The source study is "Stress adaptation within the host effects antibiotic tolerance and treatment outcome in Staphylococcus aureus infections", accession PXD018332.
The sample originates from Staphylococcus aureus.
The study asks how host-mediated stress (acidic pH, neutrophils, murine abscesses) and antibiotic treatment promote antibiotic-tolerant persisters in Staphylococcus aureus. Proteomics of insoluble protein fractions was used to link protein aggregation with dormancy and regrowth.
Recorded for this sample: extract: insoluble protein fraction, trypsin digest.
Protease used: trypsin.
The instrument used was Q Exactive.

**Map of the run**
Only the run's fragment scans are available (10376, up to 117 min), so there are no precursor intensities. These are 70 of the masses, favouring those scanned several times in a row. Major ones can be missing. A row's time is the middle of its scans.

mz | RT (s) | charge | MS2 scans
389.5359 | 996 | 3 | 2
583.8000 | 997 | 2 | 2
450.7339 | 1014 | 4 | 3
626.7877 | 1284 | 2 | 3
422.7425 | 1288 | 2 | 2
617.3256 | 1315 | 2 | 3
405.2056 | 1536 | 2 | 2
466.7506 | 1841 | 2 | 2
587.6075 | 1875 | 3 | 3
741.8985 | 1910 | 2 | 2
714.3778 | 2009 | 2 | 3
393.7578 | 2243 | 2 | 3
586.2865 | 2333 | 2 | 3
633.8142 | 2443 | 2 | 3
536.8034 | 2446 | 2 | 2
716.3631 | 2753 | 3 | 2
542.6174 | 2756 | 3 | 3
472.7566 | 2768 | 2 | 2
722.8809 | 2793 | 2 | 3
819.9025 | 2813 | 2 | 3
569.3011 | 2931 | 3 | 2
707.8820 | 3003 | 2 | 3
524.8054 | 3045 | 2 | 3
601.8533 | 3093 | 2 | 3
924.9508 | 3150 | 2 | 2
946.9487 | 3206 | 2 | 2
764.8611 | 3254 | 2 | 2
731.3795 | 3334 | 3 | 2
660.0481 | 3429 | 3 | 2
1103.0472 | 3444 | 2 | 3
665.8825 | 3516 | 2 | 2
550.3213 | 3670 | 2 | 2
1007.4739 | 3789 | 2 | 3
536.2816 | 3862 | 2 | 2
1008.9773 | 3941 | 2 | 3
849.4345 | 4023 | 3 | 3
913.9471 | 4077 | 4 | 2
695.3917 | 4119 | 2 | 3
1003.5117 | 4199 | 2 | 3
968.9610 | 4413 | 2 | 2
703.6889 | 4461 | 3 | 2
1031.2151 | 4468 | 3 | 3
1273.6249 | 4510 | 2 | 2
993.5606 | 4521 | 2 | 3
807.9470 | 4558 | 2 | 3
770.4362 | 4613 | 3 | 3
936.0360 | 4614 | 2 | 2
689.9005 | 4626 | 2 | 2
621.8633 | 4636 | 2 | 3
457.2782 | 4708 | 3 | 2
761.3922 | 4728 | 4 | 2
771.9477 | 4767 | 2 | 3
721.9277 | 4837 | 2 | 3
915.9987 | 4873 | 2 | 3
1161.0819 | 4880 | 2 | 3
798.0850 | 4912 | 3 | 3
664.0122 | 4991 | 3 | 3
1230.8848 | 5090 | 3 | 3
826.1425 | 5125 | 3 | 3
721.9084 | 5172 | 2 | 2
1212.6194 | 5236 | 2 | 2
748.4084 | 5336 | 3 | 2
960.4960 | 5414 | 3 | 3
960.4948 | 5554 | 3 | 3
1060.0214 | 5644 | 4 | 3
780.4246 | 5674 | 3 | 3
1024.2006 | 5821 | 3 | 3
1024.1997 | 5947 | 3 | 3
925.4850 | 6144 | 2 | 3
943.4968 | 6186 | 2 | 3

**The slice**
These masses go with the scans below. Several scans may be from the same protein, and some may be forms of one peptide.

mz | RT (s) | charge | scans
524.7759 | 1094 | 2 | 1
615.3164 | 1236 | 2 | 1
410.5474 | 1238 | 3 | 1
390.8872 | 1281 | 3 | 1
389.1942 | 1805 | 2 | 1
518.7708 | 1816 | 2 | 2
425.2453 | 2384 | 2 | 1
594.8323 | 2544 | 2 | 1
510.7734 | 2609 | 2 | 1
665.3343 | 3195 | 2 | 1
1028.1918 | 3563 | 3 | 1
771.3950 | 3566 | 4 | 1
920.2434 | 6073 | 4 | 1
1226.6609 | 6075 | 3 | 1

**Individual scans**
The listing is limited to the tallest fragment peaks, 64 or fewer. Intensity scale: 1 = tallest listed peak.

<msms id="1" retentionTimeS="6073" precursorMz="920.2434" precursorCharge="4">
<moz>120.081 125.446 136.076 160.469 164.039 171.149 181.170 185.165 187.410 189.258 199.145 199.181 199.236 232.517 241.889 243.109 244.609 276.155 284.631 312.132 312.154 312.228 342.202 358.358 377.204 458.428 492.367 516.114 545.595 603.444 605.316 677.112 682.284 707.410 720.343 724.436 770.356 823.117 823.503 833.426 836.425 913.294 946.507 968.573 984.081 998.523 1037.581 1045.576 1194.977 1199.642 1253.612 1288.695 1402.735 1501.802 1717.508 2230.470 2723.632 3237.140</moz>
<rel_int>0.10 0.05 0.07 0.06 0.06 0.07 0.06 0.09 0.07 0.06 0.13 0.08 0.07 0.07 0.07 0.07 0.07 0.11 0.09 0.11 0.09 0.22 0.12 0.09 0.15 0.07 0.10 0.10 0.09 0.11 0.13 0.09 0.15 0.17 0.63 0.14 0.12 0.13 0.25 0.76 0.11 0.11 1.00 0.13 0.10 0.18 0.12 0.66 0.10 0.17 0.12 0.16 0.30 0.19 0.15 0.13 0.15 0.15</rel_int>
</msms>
First choice: VVLIGNGAVGSSYAFSLVNQSIVDELVIIDLDTEK, probability 0.90
From: L-lactate dehydrogenase 1 (ldh1, P65255)
Peak labels:
y8 946.507
y7 833.426
y9 1045.576
y6 720.343
y12 1402.735
b9 823.503
b3 312.228
y13 1501.802
b8-NH3 707.410
b13-H2O 1199.642
b14 1288.695
y3 377.204
b8 724.436
b2 199.145
y5 605.316
internal ELV 342.202
y2 276.155
immonium F 120.081
internal NQ 243.109
immonium Y 136.076
a2 171.149

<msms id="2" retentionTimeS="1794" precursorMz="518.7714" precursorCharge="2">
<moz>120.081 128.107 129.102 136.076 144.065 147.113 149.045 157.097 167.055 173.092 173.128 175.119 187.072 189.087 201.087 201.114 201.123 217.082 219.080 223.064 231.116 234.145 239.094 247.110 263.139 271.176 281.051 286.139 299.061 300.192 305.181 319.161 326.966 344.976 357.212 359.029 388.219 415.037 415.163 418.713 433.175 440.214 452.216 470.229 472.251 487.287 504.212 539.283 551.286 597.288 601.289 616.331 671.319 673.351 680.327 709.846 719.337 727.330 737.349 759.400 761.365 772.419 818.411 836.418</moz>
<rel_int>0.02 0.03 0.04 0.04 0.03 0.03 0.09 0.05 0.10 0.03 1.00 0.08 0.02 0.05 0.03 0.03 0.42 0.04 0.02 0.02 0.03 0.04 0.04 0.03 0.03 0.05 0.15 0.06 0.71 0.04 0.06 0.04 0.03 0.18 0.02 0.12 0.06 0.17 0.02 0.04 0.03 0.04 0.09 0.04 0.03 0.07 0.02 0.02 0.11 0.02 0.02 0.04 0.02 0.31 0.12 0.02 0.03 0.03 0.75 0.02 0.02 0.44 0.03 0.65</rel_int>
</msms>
First choice: SIVGEVM(ox)ASK, probability 0.99
From: L-lactate dehydrogenase 1 (ldh1, P65255)
Peak labels:
a2 173.128
y7 737.349
y8 836.418
y8-CH4SO 772.419
b2 201.123
y7-CH4SO 673.351
y6 680.327
y5 551.286
y4 452.216
y5-CH4SO 487.287
internal VGE 286.139
y4-CH4SO 388.219
y3 305.181
internal VG 157.097
y1-H2O 129.102
y6-CH4SO 616.331
y8^2+ 418.713
b3 300.192
y2 234.145
y1 147.113
y8-H2O 818.411
y7-H2O 719.337
internal GEVM(ox) 433.175
internal VM(ox) 247.110
b4 357.212
internal M(ox)A 219.080
internal GE 187.072

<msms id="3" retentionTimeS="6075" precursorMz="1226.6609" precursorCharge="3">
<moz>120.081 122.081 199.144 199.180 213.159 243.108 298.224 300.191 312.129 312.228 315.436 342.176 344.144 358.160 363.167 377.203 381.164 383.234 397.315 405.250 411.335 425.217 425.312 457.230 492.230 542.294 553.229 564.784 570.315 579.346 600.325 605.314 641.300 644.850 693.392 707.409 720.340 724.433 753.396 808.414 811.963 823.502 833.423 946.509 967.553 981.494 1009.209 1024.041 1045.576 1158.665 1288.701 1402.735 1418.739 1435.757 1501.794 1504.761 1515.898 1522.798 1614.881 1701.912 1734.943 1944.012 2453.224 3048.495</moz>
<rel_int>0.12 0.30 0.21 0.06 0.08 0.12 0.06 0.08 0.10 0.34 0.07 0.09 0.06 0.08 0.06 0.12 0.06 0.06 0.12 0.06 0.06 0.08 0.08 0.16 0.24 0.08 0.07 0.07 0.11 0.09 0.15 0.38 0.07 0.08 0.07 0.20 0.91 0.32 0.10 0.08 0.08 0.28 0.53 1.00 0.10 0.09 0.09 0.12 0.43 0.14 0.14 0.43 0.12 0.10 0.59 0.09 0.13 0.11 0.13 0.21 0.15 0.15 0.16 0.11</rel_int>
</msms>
The same neutral mass as scan 1, in a different charge state and at about the same time. The peaks in common include that scan's y3, y5, y6, y7, y8, y9, y12 and y13.
First choice: VVLIGNGAVGSSYAFSLVNQSIVDELVIIDLDTEK, probability 0.99
From: L-lactate dehydrogenase 1 (ldh1, P65255)
Peak labels:
y8 946.509
y6 720.340
y13 1501.794
y7 833.423
y9 1045.576
y12 1402.735
y5 605.314
b3 312.228
b8 724.433
b9 823.502
y4 492.230
b2 199.144
y15 1701.912
b8-NH3 707.409
internal IVDE 457.230
b18 1734.943
y17 1944.012
b14 1288.701
y10 1158.665
y14 1614.881
a4 397.315
y3 377.203
b15-NH3 1418.739
immonium F 120.081
internal NQ 243.108
b16 1522.798
b11 967.553
b15 1435.757
b6-NH3 579.346
internal VNQ 342.176
internal DEL 358.160
internal VL 213.159
b4 425.312
internal SLV 300.191
internal VDE 344.144

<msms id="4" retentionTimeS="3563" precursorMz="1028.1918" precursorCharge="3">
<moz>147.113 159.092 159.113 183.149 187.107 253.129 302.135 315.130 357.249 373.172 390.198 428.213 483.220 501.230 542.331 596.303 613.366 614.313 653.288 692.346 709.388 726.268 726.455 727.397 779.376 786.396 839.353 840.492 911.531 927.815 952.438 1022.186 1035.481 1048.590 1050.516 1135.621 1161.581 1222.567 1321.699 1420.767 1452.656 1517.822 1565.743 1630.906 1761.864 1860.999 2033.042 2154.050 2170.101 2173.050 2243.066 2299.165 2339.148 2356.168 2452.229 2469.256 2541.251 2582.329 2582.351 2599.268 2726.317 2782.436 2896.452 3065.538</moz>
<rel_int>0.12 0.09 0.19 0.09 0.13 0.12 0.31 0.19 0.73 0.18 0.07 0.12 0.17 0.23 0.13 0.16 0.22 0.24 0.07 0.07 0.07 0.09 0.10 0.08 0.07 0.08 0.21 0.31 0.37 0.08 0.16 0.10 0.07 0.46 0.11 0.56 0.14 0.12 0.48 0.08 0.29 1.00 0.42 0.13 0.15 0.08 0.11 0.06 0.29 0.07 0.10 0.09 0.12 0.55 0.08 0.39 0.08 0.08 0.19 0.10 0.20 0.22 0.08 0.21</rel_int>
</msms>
First choice: SVDAQIIGEHGDTELPVWSHANIAGQPLK, probability 0.99
From: L-lactate dehydrogenase 1 (ldh1, P65255)
Peak labels:
y14 1517.822
y3 357.249
y11 1135.621
y22 2356.168
y12 1321.699
y10 1048.590
b15 1565.743
y23 2469.256
y9 911.531
y8 840.492
b3 302.135
y20 2170.101
b14 1452.656
b6 614.313
b5 501.230
y6 613.366
b26 2726.317
a2 159.113
internal DAQ 315.130
b4 373.172
b5-H2O 483.220
b6-H2O 596.303
b17 1761.864
b2 187.107
y5 542.331
y15 1630.906
b12 1222.567
y1 147.113
internal DAQI 428.213
y19 2033.042
b10 1050.516
precursor-H2O^3+ 1022.186
b21 2243.066
y7 726.455
immonium W 159.092
b24 2541.251
y24 2582.329
y13 1420.767
b7 727.397
y26^3+ 927.815
y27 2896.452
y17 1860.999
b7-H2O 709.388

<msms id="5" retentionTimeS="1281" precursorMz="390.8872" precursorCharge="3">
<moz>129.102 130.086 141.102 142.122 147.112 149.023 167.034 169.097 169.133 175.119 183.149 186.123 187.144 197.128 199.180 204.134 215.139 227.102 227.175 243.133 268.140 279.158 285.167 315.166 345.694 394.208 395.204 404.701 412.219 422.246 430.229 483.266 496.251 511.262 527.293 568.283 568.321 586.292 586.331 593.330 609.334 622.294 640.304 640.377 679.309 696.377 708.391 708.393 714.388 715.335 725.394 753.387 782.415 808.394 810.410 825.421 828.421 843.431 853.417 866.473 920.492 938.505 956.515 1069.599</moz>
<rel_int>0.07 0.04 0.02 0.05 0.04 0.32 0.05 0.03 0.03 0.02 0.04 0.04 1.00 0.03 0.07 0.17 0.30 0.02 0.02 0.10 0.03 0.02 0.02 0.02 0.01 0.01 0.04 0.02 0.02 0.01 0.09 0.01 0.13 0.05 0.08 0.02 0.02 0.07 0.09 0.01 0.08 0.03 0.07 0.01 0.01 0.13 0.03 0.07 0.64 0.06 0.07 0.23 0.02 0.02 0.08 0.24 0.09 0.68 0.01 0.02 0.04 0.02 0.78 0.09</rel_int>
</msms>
First choice: TLLEQRPEGK, probability 0.99
From: L-lactate dehydrogenase 1 (ldh1, P65255)
Peak labels:
a2 187.144
y8 956.515
y7 843.431
y6 714.388
b2 215.139
y7-H2O 825.421
y2 204.134
y6-H2O 696.377
internal LE 243.133
y5 586.331
y4 430.229
y9 1069.599
internal LEQR 527.293
y1-H2O 129.102
internal LL-CO 199.180
internal EQRP 511.262
y1 147.112
y1-NH3 130.086
y2-H2O 186.123
b2-H2O 197.128
y4-H2O 412.219
internal QR 285.167
internal LL 227.175
y8-H2O 938.505
y5-H2O 568.321
internal PE 227.102
y3-H2O 315.166

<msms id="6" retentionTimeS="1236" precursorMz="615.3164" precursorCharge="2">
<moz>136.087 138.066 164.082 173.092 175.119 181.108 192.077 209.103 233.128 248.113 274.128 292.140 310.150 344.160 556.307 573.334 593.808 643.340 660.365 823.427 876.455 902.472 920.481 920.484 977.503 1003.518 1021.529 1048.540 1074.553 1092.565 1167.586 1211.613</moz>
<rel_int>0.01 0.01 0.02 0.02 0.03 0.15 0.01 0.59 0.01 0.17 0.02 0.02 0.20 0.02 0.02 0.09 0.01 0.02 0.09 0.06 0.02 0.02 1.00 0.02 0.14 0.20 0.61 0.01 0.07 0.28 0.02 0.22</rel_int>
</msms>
First choice: HATPYSPTTVR, probability 0.99
From: L-lactate dehydrogenase 1 (ldh1, P65255)
Peak labels:
y9 1021.529
b2 209.103
y10 1092.565
b3 310.150
y9-H2O 1003.518
a2 181.108
y5 573.334
y6 660.365
y10-H2O 1074.553
y7 823.427
y1 175.119
b3-H2O 292.140
y8 920.484
internal AT 173.092
y6-NH3 643.340
y5-NH3 556.307
y8-H2O 902.472

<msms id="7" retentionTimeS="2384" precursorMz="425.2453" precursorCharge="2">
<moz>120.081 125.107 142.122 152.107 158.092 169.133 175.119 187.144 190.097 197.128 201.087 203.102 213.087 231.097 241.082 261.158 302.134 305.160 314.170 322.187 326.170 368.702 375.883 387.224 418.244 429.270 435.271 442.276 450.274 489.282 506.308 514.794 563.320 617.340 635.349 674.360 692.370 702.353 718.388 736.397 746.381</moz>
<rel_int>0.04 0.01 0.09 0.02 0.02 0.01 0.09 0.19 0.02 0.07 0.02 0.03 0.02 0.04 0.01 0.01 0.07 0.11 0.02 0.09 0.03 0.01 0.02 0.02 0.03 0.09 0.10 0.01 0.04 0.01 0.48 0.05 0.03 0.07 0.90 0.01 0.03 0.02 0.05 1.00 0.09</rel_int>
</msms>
First choice: ITEAIFR, probability 0.99
From: L-lactate dehydrogenase 1 (ldh1, P65255)
Peak labels:
y6 736.397
y5 635.349
y4 506.308
a2 187.144
y2-NH3 305.160
y3 435.271
y2 322.187
y1 175.119
internal TEA 302.134
y5-H2O 617.340
b2-H2O 197.128
y6-H2O 718.388
internal TE 231.097
immonium F 120.081
internal TE-CO 203.102
y3-NH3 418.244
b3-H2O 326.170
internal EA 201.087
internal EAI 314.170
y1-NH3 158.092
internal TE-H2O 213.087
y6^2+ 368.702
y4-NH3 489.282
internal IF 261.158

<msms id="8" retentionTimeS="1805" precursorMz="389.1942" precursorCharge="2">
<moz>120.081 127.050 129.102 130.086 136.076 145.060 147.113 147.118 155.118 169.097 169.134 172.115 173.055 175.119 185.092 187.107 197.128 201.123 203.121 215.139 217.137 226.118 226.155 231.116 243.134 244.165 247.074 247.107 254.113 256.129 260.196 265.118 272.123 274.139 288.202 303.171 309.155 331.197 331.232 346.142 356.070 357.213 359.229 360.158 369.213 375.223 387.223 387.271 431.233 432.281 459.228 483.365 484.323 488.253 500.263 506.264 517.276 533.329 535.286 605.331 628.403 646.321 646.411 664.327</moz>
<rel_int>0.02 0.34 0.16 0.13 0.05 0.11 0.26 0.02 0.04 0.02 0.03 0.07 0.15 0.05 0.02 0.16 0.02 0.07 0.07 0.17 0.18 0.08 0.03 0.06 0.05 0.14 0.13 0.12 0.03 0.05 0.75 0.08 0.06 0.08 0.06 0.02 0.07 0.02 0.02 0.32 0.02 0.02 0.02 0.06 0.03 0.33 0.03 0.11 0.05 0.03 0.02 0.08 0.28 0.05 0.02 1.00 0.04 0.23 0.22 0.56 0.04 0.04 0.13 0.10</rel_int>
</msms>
First choice: GDVMDLK, probability 0.99
From: L-lactate dehydrogenase 1 (ldh1, P65255)
Peak labels:
y4 506.264
y2 260.196
y5 605.331
y3 375.223
internal DVM 346.142
y1 147.113
y1-H2O 129.102
b2 173.055
internal MD 247.074
y1-NH3 130.086
a2 145.060
internal VM-CO 203.121
b3 272.123
internal VM 231.116
internal MDL 360.158
y4-H2O 488.253
b3-H2O 254.113
internal VMDL 459.228
y3-H2O 357.213
y5^2+ 303.171
Probably co-isolated: MLTTAIK/2 at m/z 389.23, with y3 331.232, y4 432.281, y5 533.329, y6 646.411

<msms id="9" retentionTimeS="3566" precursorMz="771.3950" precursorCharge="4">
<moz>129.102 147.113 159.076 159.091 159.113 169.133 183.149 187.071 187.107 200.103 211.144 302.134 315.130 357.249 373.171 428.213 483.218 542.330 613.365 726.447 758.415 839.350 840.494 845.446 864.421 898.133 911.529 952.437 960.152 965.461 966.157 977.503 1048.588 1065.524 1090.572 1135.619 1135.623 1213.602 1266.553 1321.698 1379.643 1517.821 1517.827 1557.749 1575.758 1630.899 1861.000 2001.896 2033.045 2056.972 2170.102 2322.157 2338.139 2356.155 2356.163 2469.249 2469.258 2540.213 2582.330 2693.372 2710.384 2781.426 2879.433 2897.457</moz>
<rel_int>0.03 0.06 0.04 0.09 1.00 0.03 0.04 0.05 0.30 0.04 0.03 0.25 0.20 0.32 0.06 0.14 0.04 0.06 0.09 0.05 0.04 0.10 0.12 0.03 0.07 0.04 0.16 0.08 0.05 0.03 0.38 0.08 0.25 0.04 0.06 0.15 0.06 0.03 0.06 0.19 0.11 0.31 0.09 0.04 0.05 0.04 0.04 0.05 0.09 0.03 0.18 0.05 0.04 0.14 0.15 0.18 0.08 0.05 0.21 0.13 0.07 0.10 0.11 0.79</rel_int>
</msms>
The same neutral mass as scan 4, in a different charge state and at about the same time. Shared peaks include that scan's y14, y15, y17, y19, y20, y22, y23 and y24.
First choice: SVDAQIIGEHGDTELPVWSHANIAGQPLK, probability 0.99
From: L-lactate dehydrogenase 1 (ldh1, P65255)
Peak labels:
a2 159.113
y27^3+ 966.157
y3 357.249
y14 1517.821
b2 187.107
y10 1048.588
b3 302.134
y24 2582.330
internal DAQ 315.130
y12 1321.698
y20 2170.102
y23 2469.249
y9 911.529
y22 2356.163
internal DAQI 428.213
y25-NH3 2693.372
y8 840.494
y27-NH3 2879.433
y26 2781.426
y6 613.365
y19 2033.045
immonium W 159.091
y25 2710.384
y1 147.113
y11 1135.623
b4 373.171
y5 542.330
internal DA 187.071
y7 726.447
y22-H2O 2338.139
internal DA-CO 159.076
b5-H2O 483.218
y15 1630.899
y17 1861.000
internal AQ 200.103
internal LP-CO 183.149
internal LP 211.144
b18-H2O^2+ 965.461
y1-H2O 129.102
Probably co-isolated: LAHEINADLIMSGTSGLNAVER/3 at m/z 771.06, with y7 758.415, y8 845.446, b8 864.421, b9 977.503

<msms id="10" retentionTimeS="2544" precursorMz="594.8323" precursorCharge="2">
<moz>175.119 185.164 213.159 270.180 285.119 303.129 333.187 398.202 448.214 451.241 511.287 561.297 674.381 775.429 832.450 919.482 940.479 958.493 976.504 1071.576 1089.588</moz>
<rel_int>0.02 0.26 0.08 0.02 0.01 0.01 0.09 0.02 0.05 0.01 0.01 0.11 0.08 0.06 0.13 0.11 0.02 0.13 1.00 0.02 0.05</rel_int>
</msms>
First choice: VIGSGTILDSAR, probability 0.99
From: L-lactate dehydrogenase 1 (ldh1, P65255)
Peak labels:
y10 976.504
a2 185.164
y10-H2O 958.493
y8 832.450
y5 561.297
y9 919.482
y3 333.187
y6 674.381
b2 213.159
y7 775.429
y4 448.214
y11 1089.588
b3 270.180
y1 175.119
y11-H2O 1071.576
y9-H2O^2+ 451.241
internal GSGT 303.129

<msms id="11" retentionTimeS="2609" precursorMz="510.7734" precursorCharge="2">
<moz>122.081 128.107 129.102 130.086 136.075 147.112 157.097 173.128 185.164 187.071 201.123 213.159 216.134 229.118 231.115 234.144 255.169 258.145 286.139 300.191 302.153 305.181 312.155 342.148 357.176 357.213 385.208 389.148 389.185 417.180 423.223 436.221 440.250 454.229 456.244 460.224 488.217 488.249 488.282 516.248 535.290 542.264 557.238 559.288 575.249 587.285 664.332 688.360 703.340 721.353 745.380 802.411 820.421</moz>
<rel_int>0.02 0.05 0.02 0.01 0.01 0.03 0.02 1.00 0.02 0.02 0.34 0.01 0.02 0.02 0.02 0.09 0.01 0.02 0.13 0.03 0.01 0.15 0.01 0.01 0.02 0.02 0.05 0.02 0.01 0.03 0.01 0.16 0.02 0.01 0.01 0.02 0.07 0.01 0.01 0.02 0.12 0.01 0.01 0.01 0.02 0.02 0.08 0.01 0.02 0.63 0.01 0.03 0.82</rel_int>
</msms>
Relative to scan 2, this peptide measures about 16.00 Da lighter. Recurring here: that scan's b2, b3, b4, y1, y2 and y3. Shifted by that mass: that scan's y4 to 436.221, y5 to 535.290, y6 to 664.332, y7 to 721.353, y8 to 820.421.
First choice: SIVGEVMASK, probability 0.99
From: L-lactate dehydrogenase 1 (ldh1, P65255)
Peak labels:
a2 173.128
y8 820.421
y7 721.353
b2 201.123
y4 436.221
y3 305.181
internal VGE 286.139
y5 535.290
y2 234.144
y6 664.332
internal VGEV 385.208
internal GEVM 417.180
y8-H2O 802.411
b3 300.191
y1 147.112
y2-H2O 216.134
internal GE 187.071
y7-H2O 703.340
y1-H2O 129.102
internal VG 157.097
b4 357.213
internal IV-CO 185.164
internal EV 229.118
internal VM 231.115
y1-NH3 130.086
internal VMA 302.153
internal IV 213.159
internal VMAS 389.185

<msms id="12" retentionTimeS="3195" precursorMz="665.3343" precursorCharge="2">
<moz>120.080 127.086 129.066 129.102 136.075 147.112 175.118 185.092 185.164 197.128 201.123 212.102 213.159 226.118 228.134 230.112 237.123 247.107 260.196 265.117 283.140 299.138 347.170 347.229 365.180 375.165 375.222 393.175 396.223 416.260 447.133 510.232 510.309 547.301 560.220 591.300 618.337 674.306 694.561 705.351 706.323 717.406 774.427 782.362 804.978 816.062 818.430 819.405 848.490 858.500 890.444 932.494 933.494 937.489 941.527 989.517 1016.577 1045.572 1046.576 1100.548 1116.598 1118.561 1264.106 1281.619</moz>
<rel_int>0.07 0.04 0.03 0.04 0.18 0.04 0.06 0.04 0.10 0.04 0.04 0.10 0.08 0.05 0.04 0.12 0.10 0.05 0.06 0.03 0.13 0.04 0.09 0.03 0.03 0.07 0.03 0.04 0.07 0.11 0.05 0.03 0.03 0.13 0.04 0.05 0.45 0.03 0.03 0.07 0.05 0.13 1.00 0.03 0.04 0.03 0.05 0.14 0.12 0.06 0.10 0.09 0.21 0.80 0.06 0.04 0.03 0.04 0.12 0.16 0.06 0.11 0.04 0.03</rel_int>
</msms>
First choice: GATYYGVAMGLAR, probability 0.99
From: L-lactate dehydrogenase 1 (ldh1, P65255)
Peak labels:
y8 774.427
y9 937.489
y6 618.337
immonium Y 136.075
y10 1100.548
y5 547.301
y7 717.406
b3 230.112
y4 416.260
internal TY-CO 237.123
b3-H2O 212.102
b4-H2O 375.165
y1 175.118
internal TY-H2O 247.107
b4 393.175
internal GVA 228.134
b2 129.066
internal TY 265.117
a4 365.180

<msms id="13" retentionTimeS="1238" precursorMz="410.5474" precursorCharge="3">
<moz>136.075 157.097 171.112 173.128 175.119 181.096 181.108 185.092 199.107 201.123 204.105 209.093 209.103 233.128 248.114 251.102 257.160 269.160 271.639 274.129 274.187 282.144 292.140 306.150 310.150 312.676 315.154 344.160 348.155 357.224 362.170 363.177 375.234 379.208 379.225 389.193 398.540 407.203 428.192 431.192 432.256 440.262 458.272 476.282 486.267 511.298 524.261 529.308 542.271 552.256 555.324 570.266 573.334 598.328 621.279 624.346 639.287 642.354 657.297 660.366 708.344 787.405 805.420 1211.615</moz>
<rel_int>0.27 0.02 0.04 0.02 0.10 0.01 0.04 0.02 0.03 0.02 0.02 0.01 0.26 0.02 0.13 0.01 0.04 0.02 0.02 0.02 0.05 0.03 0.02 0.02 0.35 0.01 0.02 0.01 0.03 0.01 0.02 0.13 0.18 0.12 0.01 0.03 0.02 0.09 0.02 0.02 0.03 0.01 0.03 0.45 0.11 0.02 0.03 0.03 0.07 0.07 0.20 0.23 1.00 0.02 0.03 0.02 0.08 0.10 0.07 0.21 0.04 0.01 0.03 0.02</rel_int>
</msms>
The same neutral mass as scan 6, at another charge and at about the same time. Shared peaks include that scan's b2, b3, y1, y5 and y6.
First choice: HATPYSPTTVR, probability 0.99
From: L-lactate dehydrogenase 1 (ldh1, P65255)
Peak labels:
y5 573.334
y4 476.282
b3 310.150
immonium Y 136.075
b2 209.103
b5 570.266
y6 660.366
y5-H2O 555.324
y3 375.234
a4 379.208
y1 175.119
y6-H2O 642.354
b4 407.203
b6-H2O 639.287
b6 657.297
b5-H2O 552.256
a5 542.271
y2 274.187
internal TP-CO 171.112
a2 181.108
y2-NH3 257.160
y4-H2O 458.272
b4-H2O 389.193
internal TP 199.107
internal PYS 348.155
y7-H2O 805.420
b3-H2O 292.140
internal TV-CO 173.128
internal SP 185.092
internal TPY 362.170
b4^2+ 204.105
internal TV 201.123
internal SP-CO 157.097
internal YS 251.102
y3-H2O 357.224
internal TPY-H2O 344.160
internal TP-H2O 181.096

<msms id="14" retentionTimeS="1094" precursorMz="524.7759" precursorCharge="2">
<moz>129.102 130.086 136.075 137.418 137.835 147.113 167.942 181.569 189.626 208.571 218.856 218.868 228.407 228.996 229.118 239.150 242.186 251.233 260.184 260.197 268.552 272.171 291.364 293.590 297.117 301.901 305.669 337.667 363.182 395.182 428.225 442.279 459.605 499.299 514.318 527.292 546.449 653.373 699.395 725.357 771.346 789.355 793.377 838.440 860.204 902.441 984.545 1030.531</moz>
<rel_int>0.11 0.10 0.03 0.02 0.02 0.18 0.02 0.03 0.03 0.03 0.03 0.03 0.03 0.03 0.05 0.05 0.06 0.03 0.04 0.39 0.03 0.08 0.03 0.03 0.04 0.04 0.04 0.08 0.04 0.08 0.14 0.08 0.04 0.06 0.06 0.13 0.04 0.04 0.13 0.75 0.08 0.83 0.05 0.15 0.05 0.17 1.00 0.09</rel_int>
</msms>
First choice: VRGDVM(ox)DLK, probability 0.99
From: L-lactate dehydrogenase 1 (ldh1, P65255)
Peak labels:
b7 789.355
b7-CH4SO 725.357
y2 260.197
y1 147.113
b8 902.441
b8-CH4SO 838.440
b4 428.225
b5 527.292
y1-H2O 129.102
y1-NH3 130.086
b6^2+ 337.667
b7-H2O 771.346
b7^2+ 395.182
y2-H2O 242.186
a5 499.299
y7 793.377
b2-NH3 239.150

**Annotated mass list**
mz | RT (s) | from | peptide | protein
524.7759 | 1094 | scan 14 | VRGDVM(ox)DLK | ldh1
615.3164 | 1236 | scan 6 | HATPYSPTTVR | ldh1
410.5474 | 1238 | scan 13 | HATPYSPTTVR | ldh1
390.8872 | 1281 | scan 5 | TLLEQRPEGK | ldh1
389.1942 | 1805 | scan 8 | GDVMDLK | ldh1
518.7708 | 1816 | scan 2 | SIVGEVM(ox)ASK | ldh1
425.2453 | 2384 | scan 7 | ITEAIFR | ldh1
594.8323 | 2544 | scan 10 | VIGSGTILDSAR | ldh1
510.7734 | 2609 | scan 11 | SIVGEVMASK | ldh1
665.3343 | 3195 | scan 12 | GATYYGVAMGLAR | ldh1
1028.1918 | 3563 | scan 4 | SVDAQIIGEHGDTELPVWSHANIAGQPLK | ldh1
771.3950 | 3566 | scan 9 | SVDAQIIGEHGDTELPVWSHANIAGQPLK | ldh1
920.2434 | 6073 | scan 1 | VVLIGNGAVGSSYAFSLVNQSIVDELVIIDLDTEK | ldh1
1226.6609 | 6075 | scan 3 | VVLIGNGAVGSSYAFSLVNQSIVDELVIIDLDTEK | ldh1

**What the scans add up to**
- Scans 1, 2, 3, 4, 5, 6, 7, 8, 9, 10, 11, 12, 13 and 14: 10 peptides of L-lactate dehydrogenase 1 (ldh1, P65255). These scans cover residues 9-63, 105-114, 144-155, 170-208 and 230-249 of its 317 residues.